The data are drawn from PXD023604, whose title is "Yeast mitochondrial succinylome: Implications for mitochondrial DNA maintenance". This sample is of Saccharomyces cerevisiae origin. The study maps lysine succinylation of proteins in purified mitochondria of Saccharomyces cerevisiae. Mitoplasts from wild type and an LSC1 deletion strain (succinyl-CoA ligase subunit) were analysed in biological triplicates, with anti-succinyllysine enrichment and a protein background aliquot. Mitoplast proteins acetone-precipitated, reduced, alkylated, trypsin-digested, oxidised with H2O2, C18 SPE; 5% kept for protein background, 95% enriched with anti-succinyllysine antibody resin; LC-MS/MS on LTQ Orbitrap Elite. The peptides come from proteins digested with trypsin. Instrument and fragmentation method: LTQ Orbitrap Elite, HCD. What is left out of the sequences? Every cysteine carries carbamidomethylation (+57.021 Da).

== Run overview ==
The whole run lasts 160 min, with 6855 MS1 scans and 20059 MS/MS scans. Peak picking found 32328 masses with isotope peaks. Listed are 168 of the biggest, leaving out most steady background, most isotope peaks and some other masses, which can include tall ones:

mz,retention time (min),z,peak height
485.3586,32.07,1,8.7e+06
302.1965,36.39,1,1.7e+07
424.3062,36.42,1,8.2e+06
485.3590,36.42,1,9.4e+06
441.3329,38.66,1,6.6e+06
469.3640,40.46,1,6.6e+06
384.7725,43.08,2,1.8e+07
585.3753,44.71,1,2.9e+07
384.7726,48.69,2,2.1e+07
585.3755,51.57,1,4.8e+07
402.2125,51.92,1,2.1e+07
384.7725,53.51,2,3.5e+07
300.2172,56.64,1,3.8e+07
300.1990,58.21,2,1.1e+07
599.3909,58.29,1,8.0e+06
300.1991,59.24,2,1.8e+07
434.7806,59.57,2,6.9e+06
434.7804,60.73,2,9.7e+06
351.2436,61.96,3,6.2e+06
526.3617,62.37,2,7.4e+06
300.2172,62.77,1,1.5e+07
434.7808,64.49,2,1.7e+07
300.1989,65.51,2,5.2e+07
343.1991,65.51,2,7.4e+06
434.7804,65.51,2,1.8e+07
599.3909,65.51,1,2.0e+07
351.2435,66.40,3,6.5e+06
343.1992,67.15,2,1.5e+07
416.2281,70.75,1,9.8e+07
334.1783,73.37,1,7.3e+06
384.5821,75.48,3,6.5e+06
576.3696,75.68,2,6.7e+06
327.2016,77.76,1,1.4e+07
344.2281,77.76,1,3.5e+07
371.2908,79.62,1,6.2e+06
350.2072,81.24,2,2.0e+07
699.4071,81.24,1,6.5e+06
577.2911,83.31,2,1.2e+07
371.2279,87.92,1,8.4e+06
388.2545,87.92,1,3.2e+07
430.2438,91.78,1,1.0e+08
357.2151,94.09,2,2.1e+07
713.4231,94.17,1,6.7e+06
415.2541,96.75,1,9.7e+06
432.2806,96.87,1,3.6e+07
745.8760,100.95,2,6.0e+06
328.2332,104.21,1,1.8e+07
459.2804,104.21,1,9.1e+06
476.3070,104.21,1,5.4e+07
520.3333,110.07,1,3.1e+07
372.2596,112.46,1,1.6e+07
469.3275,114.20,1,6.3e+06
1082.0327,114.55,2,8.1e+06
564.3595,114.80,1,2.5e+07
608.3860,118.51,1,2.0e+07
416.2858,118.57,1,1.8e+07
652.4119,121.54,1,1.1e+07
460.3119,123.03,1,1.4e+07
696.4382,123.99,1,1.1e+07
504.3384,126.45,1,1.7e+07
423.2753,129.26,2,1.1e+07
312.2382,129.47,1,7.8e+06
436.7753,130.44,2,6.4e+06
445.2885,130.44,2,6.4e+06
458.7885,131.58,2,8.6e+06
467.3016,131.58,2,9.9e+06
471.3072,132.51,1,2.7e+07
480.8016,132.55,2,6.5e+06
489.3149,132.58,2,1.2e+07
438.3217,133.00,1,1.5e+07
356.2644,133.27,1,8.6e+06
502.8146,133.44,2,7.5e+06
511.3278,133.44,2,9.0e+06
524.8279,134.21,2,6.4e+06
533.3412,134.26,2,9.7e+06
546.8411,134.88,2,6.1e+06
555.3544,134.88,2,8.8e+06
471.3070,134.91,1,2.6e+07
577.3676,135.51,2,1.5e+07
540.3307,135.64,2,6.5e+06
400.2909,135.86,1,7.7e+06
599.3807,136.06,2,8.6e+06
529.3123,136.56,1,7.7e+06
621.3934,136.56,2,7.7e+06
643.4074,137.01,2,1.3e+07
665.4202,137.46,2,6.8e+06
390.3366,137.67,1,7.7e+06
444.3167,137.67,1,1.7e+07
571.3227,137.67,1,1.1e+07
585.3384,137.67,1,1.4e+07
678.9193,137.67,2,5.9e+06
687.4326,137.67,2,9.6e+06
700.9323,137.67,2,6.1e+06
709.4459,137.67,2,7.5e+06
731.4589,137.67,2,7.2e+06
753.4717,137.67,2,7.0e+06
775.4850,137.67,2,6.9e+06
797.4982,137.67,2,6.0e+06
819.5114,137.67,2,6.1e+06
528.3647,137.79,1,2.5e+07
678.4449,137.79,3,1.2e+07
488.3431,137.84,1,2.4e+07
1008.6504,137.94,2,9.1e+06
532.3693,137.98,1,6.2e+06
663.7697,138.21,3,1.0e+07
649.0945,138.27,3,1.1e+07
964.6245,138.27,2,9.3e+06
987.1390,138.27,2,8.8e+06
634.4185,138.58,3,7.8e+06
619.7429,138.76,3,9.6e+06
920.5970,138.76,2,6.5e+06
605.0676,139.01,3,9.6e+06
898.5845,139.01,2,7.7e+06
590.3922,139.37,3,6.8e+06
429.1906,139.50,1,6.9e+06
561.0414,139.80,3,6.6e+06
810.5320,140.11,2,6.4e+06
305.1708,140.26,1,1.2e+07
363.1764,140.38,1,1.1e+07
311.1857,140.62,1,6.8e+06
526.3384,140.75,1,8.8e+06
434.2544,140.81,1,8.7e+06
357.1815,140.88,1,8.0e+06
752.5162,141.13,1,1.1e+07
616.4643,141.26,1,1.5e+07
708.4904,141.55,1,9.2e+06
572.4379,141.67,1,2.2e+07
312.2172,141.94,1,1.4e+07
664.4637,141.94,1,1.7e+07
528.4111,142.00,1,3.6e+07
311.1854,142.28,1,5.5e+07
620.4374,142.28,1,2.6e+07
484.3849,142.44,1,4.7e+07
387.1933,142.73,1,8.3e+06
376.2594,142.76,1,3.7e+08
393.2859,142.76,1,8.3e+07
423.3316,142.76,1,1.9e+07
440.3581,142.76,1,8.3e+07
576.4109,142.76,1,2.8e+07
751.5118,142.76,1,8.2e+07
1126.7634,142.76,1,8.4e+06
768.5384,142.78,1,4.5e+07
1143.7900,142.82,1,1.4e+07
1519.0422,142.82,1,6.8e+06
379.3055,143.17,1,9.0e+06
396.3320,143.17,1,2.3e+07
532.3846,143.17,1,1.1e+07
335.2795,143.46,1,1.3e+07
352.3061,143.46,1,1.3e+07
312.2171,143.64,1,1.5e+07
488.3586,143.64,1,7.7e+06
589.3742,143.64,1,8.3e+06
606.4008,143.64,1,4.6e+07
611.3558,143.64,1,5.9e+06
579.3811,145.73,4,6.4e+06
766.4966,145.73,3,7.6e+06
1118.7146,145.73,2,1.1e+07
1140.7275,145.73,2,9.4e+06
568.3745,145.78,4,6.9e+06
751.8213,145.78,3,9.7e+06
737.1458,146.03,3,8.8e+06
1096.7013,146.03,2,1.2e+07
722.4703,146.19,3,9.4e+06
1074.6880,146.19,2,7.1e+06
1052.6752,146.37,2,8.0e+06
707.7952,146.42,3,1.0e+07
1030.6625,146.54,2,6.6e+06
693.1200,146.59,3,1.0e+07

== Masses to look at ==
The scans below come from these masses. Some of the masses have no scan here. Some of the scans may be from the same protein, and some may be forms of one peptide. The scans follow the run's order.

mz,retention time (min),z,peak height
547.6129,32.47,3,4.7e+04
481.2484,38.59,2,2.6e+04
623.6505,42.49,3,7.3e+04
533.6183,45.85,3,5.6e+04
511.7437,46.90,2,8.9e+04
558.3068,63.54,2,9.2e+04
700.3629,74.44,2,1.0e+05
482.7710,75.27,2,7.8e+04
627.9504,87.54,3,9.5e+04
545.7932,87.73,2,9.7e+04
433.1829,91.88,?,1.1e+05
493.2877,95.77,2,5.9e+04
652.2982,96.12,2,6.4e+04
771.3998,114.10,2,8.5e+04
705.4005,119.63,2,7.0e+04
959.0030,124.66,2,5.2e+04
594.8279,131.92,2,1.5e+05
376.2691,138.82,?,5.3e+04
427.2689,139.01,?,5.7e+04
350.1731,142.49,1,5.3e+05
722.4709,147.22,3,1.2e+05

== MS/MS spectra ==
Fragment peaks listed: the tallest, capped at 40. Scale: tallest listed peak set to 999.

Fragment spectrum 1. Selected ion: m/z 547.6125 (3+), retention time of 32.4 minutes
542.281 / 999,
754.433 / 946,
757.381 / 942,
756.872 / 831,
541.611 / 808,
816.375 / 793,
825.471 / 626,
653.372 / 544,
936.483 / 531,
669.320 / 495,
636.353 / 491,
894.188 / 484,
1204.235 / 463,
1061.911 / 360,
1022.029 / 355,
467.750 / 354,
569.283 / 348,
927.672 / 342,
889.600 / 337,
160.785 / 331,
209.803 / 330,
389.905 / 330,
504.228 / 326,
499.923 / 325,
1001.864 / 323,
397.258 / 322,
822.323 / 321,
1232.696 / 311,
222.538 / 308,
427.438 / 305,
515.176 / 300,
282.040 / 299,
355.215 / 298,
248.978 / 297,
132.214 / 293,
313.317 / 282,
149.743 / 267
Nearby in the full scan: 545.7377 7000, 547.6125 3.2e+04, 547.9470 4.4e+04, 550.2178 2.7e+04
What it could be:
1) KPSADSTEATQQHLK (0.90)
From: Pyruvate dehydrogenase complex protein X component, mitochondrial (PDX1, P16451)
Labelled peaks:
mz,ion
397.258,y3
653.372,y5
754.433,y6
825.471,y7
756.872,y14++
816.375,b8
636.353,y5-NH3
936.483,y8-H2O
669.320,b7-H2O
541.611,p-H2O+++

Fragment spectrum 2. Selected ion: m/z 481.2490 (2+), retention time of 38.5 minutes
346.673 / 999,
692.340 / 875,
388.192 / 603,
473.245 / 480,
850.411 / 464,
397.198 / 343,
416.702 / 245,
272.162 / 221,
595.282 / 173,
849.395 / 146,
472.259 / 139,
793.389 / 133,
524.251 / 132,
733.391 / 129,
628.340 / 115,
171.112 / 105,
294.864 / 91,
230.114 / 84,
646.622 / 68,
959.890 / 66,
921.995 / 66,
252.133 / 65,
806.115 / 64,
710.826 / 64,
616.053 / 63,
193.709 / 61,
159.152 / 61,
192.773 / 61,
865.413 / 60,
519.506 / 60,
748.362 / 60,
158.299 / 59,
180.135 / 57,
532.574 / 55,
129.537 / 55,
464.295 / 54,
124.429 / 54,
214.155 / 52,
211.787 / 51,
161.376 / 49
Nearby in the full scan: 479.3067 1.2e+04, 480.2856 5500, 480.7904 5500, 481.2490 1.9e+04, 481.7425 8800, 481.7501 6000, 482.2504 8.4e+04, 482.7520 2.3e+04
What it could be: no reliable match

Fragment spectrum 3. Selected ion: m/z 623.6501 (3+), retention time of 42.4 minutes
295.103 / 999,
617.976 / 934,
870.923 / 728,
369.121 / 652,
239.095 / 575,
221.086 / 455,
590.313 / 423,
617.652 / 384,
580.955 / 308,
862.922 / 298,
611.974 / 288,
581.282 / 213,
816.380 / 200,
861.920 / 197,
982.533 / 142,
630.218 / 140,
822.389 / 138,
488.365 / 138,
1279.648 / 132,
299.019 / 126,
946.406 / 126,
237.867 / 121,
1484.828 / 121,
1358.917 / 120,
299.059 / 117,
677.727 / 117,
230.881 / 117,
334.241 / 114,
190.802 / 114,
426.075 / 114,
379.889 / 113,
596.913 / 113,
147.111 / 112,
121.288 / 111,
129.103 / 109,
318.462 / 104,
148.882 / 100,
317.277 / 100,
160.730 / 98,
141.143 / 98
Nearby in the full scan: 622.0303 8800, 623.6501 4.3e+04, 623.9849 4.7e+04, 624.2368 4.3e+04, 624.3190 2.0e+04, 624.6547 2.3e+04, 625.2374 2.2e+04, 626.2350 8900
Compared with scan 1, this peptide measures about 228.11 Da heavier. Recurring here: scan 1's b8. Shifted by that mass, divided by the ion's charge: scan 1's y6 to 982.533 (y7 here), y14++ to 870.923 (y15++ here).
What it could be:
1) KPSADSTEATQQHLK[Succinyl]K (0.85)
From: Pyruvate dehydrogenase complex protein X component, mitochondrial (PDX1, P16451)
Labelled peaks:
mz,ion
147.111,y1
982.533,y7
822.389,y14++
870.923,y15++
580.955,y15+++
816.380,b8
861.920,b15++
129.103,y1-H2O
617.652,p-H2O+++
617.976,p-NH3+++

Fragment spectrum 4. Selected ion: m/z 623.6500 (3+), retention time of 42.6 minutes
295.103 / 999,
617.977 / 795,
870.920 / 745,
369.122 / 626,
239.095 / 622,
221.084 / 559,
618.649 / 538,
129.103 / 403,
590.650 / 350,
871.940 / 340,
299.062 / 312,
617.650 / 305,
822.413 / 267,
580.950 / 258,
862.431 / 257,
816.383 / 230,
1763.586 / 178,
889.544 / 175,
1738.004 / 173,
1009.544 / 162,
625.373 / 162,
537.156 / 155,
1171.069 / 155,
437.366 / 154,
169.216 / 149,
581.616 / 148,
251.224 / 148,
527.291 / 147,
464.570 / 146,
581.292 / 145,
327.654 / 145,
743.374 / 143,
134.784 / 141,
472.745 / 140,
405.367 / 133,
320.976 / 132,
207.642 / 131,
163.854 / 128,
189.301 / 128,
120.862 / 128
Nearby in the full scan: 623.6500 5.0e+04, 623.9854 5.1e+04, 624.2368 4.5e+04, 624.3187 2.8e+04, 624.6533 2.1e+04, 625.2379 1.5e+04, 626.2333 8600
What it could be:
1) KPSADSTEATQQHLK[Succinyl]K (0.45)
2) KPSADSTEATQQHLKK[Succinyl] (0.45)
Too few site-determining ions to place the modification firmly.
From: Pyruvate dehydrogenase complex protein X component, mitochondrial (PDX1, P16451)
Labelled peaks for the first candidate:
mz,ion
625.373,y4
527.291,y8++
743.374,y12++
822.413,y14++
870.920,y15++
816.383,b8
129.103,y1-H2O
862.431,y15-NH3++
617.650,p-H2O+++
617.977,p-NH3+++

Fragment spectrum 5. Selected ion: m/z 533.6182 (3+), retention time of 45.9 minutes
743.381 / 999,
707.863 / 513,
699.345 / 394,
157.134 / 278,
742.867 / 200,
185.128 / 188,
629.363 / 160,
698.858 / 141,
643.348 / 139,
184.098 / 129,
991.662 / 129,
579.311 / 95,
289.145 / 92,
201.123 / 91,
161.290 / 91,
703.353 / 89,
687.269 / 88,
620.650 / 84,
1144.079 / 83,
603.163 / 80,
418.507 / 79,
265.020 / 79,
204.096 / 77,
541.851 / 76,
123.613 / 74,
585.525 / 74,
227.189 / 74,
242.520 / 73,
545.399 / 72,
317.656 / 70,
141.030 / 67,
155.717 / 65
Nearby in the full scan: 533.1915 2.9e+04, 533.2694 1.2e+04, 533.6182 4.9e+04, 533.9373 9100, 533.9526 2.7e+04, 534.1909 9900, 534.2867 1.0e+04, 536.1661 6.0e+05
What it could be:
1) IAEQAQTK[Succinyl]AADKPK (0.50)
2) IAEQAQTKAADKPK[Succinyl] (0.35)
Too few site-determining ions to place the modification firmly.
From: Pyruvate dehydrogenase complex protein X component, mitochondrial (PDX1, P16451)
Labelled peaks for the first candidate:
mz,ion
629.363,y6
579.311,y10++
707.863,y12++
743.381,y13++
185.128,b2
698.858,y12-H2O++
699.345,y12-NH3++
157.134,a2

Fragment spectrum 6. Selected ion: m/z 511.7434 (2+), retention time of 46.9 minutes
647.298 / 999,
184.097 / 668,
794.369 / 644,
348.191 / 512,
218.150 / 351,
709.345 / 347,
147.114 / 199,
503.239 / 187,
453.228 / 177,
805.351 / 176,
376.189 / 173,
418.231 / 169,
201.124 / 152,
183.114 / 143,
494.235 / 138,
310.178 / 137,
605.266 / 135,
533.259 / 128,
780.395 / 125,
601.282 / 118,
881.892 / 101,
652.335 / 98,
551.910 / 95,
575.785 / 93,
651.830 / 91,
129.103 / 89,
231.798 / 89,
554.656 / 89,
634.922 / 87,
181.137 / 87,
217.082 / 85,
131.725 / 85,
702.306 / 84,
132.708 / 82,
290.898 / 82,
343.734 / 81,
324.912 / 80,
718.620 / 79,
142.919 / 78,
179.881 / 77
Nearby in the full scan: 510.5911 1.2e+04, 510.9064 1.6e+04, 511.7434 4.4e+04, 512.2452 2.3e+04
What it could be:
1) K[Succinyl]FNDAEAK (0.99)
From: Pyruvate dehydrogenase complex protein X component, mitochondrial (PDX1, P16451)
Labelled peaks:
mz,ion
147.114,y1
218.150,y2
418.231,y4
533.259,y5
647.298,y6
794.369,y7
376.189,b2
605.266,b4
805.351,b6
129.103,y1-H2O
201.124,a1
348.191,a2
503.239,p-NH3++

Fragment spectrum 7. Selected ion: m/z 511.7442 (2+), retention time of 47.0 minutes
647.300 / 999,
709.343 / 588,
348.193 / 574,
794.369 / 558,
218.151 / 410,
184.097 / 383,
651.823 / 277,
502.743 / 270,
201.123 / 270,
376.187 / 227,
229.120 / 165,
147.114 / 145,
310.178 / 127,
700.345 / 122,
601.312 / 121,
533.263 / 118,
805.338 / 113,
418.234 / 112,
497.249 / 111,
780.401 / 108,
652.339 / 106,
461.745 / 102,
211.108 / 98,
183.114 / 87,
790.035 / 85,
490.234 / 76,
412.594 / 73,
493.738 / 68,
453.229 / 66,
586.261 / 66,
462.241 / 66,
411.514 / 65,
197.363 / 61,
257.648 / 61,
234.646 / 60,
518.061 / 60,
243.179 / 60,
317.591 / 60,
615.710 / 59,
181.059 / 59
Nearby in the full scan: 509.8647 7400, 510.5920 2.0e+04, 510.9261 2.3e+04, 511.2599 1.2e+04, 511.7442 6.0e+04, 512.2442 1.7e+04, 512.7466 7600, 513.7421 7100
The same precursor as scan 6 and at about the same time. The peaks in common include scan 6's b2, b6, y1, y2, y4, y5, y6 and y7.
What it could be:
1) K[Succinyl]FNDAEAK (0.99)
From: Pyruvate dehydrogenase complex protein X component, mitochondrial (PDX1, P16451)
Labelled peaks:
mz,ion
147.114,y1
218.151,y2
418.234,y4
533.263,y5
647.300,y6
794.369,y7
376.187,b2
490.234,b3
805.338,b6
201.123,a1
348.193,a2
462.241,a3
502.743,p-H2O++

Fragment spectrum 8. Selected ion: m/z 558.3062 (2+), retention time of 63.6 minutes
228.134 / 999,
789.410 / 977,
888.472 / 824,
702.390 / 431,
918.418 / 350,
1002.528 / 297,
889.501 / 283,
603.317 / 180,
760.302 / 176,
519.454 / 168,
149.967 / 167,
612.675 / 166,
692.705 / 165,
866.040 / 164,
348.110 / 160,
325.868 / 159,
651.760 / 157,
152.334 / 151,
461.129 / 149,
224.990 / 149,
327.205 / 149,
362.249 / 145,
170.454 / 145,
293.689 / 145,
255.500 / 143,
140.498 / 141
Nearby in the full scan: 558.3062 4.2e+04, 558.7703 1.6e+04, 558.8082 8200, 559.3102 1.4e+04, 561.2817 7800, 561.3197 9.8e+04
What it could be:
1) LNVSVNNK[Succinyl]K (0.50)
2) LNVSVNNKK[Succinyl] (0.40)
Too few site-determining ions to place the modification firmly.
From: Pyruvate dehydrogenase complex protein X component, mitochondrial (PDX1, P16451)
Labelled peaks for the first candidate:
mz,ion
603.317,y4
702.390,y5
789.410,y6
888.472,y7
1002.528,y8
228.134,b2
327.205,b3

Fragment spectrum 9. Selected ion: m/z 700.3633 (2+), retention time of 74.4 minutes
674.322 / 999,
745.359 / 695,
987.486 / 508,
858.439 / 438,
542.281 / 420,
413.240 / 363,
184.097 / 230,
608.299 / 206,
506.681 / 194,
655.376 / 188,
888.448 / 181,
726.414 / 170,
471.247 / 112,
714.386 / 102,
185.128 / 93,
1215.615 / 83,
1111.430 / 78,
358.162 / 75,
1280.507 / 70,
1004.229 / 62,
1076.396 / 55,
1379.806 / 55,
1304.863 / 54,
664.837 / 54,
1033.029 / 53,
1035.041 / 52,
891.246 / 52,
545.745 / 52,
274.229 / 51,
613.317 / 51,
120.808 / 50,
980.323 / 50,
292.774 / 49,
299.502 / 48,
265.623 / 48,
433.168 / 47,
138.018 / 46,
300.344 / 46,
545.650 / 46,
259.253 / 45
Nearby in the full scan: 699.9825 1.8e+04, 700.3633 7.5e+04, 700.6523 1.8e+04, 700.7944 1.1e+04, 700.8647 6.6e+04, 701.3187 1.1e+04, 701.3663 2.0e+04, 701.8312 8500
What it could be:
1) ALK[Succinyl]EIAPSGSNGR (0.99)
From: Pyruvate dehydrogenase complex protein X component, mitochondrial (PDX1, P16451)
Labelled peaks:
mz,ion
674.322,y7
745.359,y8
858.439,y9
987.486,y10
1215.615,y11
608.299,y11++
664.837,y12++
185.128,b2
413.240,b3
542.281,b4
655.376,b5
726.414,b6
613.317,b12++
358.162,internal K[Succinyl]E
471.247,internal LK[Succinyl]E

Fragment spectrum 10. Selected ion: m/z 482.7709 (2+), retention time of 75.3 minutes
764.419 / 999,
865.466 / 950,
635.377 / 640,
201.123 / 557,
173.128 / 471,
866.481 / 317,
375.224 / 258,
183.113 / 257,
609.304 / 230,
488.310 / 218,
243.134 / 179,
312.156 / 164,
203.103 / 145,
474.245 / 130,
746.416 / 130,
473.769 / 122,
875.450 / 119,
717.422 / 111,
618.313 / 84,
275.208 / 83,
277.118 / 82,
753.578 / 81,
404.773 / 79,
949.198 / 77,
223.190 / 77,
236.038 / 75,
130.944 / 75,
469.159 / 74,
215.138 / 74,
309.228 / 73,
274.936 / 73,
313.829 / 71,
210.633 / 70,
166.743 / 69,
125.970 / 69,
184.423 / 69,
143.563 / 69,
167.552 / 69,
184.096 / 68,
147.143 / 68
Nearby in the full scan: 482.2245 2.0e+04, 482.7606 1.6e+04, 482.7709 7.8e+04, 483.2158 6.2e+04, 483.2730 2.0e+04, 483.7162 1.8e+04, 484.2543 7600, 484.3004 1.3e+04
What it could be:
1) VTEFIKK[Succinyl] (0.90)
2) VTEFIK[Succinyl]K (0.05)
Too few site-determining ions to place the modification firmly.
From: Pyruvate dehydrogenase complex protein X component, mitochondrial (PDX1, P16451)
Labelled peaks for the first candidate:
mz,ion
375.224,y2
488.310,y3
635.377,y4
764.419,y5
865.466,y6
201.123,b2
183.113,b2-H2O
312.156,b3-H2O
173.128,a2
473.769,p-H2O++
277.118,internal EF

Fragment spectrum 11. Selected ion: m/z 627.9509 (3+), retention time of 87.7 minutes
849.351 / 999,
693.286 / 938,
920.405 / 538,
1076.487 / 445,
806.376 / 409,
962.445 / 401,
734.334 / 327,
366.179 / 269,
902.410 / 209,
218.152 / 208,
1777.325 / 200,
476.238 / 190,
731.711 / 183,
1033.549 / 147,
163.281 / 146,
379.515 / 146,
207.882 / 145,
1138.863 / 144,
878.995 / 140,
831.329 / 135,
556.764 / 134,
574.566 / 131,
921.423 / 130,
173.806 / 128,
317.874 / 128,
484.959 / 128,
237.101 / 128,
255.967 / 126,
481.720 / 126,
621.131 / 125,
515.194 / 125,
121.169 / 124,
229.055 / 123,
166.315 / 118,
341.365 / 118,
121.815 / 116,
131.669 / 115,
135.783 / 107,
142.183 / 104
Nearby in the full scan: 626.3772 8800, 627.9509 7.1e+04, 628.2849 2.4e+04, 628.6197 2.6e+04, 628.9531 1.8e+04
What it could be:
1) EHVPDDINLDEEEEAK (0.99)
From: Mitochondrial distribution and morphology protein 38 (MDM38, Q08179)
Labelled peaks:
mz,ion
218.152,y2
476.238,y4
734.334,y6
849.351,y7
962.445,y8
481.720,y8++
1076.487,y9
366.179,b3
693.286,b6
806.376,b7
920.405,b8
831.329,y7-H2O
902.410,b8-H2O

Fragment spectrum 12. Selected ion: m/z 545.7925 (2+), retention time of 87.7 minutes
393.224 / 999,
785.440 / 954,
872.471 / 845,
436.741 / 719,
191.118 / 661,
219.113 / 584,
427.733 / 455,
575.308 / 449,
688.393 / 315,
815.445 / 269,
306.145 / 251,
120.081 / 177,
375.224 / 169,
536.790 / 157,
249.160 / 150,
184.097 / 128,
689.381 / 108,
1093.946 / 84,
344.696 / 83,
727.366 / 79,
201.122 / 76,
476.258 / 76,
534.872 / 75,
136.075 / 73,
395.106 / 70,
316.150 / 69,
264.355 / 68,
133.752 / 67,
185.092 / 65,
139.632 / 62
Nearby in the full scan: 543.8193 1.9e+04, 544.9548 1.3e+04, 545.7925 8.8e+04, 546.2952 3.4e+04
What it could be:
1) AFSPLAEKK[Succinyl] (0.70)
2) AFSPLAEK[Succinyl]K (0.30)
Too few site-determining ions to place the modification firmly.
From: Mitochondrial distribution and morphology protein 38 (MDM38, Q08179)
Labelled peaks for the first candidate:
mz,ion
375.224,y2
575.308,y4
688.393,y5
344.696,y5++
785.440,y6
393.224,y6++
872.471,y7
436.741,y7++
219.113,b2
306.145,b3
427.733,y7-H2O++
191.118,a2
536.790,p-H2O++
185.092,internal SP
120.081,Imm-F

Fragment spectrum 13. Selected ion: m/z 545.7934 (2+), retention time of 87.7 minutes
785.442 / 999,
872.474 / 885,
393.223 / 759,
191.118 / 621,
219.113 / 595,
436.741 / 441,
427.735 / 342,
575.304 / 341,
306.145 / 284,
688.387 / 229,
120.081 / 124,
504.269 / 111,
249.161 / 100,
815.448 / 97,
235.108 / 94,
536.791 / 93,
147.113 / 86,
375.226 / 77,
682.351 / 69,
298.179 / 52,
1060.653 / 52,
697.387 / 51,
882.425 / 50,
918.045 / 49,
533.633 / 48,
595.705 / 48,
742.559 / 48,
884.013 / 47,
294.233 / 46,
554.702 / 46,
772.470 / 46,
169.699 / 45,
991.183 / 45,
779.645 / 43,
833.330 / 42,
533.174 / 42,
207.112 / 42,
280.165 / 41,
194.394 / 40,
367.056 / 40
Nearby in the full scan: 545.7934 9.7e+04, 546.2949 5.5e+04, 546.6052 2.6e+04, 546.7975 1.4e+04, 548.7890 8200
What it could be:
1) AFSPLAEK[Succinyl]K (0.80)
2) AFSPLAEKK[Succinyl] (0.20)
Too few site-determining ions to place the modification firmly.
From: Mitochondrial distribution and morphology protein 38 (MDM38, Q08179)
Labelled peaks for the first candidate:
mz,ion
147.113,y1
375.226,y2
504.269,y3
575.304,y4
688.387,y5
785.442,y6
393.223,y6++
872.474,y7
436.741,y7++
219.113,b2
306.145,b3
427.735,y7-H2O++
191.118,a2
536.791,p-H2O++
207.112,internal FS-CO
235.108,internal FS
280.165,internal SPL-H2O
298.179,internal SPL
120.081,Imm-F

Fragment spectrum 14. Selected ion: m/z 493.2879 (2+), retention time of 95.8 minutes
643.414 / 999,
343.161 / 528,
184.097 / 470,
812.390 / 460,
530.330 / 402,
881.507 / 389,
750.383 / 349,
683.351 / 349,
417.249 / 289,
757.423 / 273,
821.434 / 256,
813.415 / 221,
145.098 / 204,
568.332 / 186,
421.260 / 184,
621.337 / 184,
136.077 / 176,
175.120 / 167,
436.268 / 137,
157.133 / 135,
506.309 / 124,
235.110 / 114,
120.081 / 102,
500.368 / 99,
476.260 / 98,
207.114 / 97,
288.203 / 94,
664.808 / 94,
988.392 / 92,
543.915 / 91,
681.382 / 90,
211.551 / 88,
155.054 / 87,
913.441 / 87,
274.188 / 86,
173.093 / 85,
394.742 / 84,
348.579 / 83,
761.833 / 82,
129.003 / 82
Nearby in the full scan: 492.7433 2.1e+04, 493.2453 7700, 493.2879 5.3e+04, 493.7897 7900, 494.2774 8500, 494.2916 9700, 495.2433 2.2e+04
What it could be:
1) NK[Succinyl]LIEIR (0.99)
From: Mitochondrial distribution and morphology protein 38 (MDM38, Q08179)
Labelled peaks:
mz,ion
175.120,y1
288.203,y2
417.249,y3
530.330,y4
643.414,y5
436.268,y6++
343.161,b2

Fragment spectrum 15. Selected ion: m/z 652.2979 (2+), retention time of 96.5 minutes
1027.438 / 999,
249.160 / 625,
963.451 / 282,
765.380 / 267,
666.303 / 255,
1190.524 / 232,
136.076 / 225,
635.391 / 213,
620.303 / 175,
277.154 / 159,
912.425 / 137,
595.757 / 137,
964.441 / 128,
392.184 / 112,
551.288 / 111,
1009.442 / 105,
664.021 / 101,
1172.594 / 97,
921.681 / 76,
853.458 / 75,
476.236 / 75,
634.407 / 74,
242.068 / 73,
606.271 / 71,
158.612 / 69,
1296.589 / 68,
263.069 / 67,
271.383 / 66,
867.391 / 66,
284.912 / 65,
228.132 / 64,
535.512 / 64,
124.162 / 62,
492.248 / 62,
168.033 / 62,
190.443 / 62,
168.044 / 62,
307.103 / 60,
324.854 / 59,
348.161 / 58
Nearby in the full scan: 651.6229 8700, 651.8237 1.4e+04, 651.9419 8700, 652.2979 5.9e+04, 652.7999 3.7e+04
What it could be: no confident match

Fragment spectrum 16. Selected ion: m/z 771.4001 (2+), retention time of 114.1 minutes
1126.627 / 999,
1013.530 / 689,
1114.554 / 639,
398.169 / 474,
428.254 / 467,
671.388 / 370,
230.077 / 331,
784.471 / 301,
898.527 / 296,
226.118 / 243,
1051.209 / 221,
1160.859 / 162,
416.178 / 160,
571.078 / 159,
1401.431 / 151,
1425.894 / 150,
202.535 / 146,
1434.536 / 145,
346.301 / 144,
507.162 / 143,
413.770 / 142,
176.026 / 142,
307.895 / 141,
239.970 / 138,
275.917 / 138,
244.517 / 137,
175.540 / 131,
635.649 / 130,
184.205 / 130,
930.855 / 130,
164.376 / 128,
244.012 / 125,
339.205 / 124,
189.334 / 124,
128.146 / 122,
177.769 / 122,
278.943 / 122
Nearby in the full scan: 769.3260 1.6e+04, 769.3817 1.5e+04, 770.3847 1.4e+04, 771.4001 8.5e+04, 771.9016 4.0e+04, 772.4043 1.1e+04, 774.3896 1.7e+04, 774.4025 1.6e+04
What it could be:
1) NDSVLDNLSRPQLA (0.99)
From: Mitochondrial distribution and morphology protein 38 (MDM38, Q08179)
Labelled peaks:
mz,ion
428.254,y4
671.388,y6
784.471,y7
898.527,y8
1013.530,y9
1126.627,y10
230.077,b2
416.178,b4
1114.554,b10
398.169,b4-H2O
226.118,internal PQ
339.205,internal PQL

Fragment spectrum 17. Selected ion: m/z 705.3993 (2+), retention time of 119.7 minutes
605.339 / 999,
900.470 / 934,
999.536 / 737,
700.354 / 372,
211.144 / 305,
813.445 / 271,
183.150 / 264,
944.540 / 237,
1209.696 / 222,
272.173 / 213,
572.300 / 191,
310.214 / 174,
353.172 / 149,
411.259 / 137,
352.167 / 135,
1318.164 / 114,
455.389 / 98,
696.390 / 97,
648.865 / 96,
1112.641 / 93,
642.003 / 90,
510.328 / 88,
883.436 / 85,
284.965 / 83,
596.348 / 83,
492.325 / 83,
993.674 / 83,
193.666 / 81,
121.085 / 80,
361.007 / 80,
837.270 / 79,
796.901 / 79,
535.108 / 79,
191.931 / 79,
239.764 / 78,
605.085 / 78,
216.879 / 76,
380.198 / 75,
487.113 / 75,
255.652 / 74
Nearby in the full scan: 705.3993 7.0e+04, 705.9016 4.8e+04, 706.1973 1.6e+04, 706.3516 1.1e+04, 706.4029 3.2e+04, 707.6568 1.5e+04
What it could be:
1) LSPIVSIQWNPR (0.99)
From: Lethal(2) giant larvae protein homolog SRO7 (SRO7, Q12038)
Labelled peaks:
mz,ion
272.173,y2
572.300,y4
700.354,y5
813.445,y6
900.470,y7
999.536,y8
1112.641,y9
1209.696,y10
605.339,y10++
648.865,y11++
411.259,b4
510.328,b5
883.436,y7-NH3
492.325,b5-H2O
696.390,p-H2O++
183.150,internal PI-CO
211.144,internal PI
310.214,internal PIV

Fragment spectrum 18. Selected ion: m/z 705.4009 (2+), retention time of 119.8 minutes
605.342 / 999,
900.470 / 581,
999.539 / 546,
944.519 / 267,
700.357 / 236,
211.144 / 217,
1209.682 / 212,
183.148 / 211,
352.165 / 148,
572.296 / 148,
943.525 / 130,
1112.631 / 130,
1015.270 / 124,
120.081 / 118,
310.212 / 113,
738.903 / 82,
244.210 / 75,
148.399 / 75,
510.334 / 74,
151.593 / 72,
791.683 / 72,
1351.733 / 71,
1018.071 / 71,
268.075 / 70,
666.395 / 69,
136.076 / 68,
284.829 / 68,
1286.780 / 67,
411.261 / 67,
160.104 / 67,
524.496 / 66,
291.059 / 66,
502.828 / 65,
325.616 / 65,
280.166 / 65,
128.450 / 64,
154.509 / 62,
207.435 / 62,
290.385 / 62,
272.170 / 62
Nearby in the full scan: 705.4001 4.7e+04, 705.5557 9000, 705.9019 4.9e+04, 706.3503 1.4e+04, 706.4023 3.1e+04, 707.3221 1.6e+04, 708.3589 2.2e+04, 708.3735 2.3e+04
The same precursor as scan 17 and at about the same time. The peaks in common include that scan's y2, y4, y5, y7, y8, y9, y10 and y10++.
What it could be:
1) LSPIVSIQWNPR (0.99)
From: Lethal(2) giant larvae protein homolog SRO7 (SRO7, Q12038)
Labelled peaks:
mz,ion
272.170,y2
572.296,y4
700.357,y5
900.470,y7
999.539,y8
1112.631,y9
1209.682,y10
605.342,y10++
411.261,b4
510.334,b5
280.166,b3-H2O
183.148,internal PI-CO
211.144,internal PI
310.212,internal PIV

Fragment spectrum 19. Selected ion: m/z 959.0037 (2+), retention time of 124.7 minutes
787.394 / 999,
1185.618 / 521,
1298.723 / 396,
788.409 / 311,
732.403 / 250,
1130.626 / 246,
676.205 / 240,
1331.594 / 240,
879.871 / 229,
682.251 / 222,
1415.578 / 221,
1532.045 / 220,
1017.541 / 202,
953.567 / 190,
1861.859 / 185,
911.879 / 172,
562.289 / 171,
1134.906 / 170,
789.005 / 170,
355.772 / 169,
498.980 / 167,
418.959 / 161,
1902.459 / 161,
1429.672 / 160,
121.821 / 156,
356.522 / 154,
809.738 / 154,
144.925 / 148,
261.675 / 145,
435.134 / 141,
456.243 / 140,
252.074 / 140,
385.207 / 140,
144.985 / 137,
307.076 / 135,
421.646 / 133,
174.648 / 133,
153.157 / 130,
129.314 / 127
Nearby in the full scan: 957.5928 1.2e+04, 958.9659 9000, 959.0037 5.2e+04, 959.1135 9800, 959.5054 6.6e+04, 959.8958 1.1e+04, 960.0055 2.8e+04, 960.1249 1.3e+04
What it could be:
1) GDVLAYLGK[Succinyl]IPQDSVNK (0.90)
From: Pyruvate dehydrogenase complex protein X component, mitochondrial (PDX1, P16451)
Labelled peaks:
mz,ion
562.289,y5
787.394,y7
1185.618,y10
1298.723,y11
385.207,b4
456.243,b5
732.403,b7
1017.541,b9
1130.626,b10

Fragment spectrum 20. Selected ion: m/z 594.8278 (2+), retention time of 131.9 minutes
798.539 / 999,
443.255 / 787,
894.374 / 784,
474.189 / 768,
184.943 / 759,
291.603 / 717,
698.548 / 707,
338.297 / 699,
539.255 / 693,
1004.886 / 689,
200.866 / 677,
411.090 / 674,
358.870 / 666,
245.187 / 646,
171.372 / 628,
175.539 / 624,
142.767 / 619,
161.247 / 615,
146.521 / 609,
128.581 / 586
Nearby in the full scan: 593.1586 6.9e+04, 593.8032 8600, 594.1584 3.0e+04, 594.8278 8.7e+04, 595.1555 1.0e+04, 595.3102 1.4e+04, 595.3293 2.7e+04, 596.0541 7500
What it could be: no confident match

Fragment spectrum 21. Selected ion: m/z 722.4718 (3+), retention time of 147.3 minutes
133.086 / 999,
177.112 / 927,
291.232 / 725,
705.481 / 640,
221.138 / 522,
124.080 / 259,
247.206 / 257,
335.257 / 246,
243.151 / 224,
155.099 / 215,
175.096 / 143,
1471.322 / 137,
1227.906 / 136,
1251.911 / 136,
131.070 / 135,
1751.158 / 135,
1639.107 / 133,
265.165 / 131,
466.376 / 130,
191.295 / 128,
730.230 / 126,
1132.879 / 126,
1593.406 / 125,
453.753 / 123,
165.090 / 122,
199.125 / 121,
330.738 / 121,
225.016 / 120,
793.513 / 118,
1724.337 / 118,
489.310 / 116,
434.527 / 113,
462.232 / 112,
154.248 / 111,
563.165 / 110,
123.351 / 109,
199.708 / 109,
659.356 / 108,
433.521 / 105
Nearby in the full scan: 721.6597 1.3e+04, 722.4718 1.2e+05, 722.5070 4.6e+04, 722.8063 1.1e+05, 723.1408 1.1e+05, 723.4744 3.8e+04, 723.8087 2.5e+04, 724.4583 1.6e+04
What it could be: unassigned

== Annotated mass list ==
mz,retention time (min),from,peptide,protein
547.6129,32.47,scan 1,KPSADSTEATQQHLK,PDX1
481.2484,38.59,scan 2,unassigned,-
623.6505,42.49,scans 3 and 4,KPSADSTEATQQHLK[Succinyl]K,PDX1
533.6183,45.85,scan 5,IAEQAQTK[Succinyl]AADKPK (site uncertain),PDX1
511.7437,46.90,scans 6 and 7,K[Succinyl]FNDAEAK,PDX1
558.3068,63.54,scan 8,LNVSVNNK[Succinyl]K (site uncertain),PDX1
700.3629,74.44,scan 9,ALK[Succinyl]EIAPSGSNGR,PDX1
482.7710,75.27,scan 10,VTEFIKK[Succinyl] (site uncertain),PDX1
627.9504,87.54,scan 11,EHVPDDINLDEEEEAK,MDM38
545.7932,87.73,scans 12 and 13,AFSPLAEK[Succinyl]K (site uncertain),MDM38
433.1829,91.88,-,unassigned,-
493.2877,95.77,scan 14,NK[Succinyl]LIEIR,MDM38
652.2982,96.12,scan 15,unassigned,-
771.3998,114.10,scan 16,NDSVLDNLSRPQLA,MDM38
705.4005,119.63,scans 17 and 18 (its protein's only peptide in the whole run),LSPIVSIQWNPR,SRO7 (rests on one peptide)
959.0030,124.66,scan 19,GDVLAYLGK[Succinyl]IPQDSVNK,PDX1
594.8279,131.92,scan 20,unassigned,-
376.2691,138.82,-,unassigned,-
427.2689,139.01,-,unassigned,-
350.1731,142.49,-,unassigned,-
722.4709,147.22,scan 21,unassigned,-

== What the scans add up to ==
- Scans 1, 3, 4, 5, 6, 7, 8, 9, 10 and 19: 8 peptides of Pyruvate dehydrogenase complex protein X component, mitochondrial (PDX1, P16451). These scans cover residues 135-150, 188-200, 204-227, 245-258 and 381-396 of its 410 residues.
- Scans 11, 12, 13, 14 and 16: 4 peptides of Mitochondrial distribution and morphology protein 38 (MDM38, Q08179). These scans cover residues 181-187, 250-263, 370-378 and 539-554 of its 573 residues.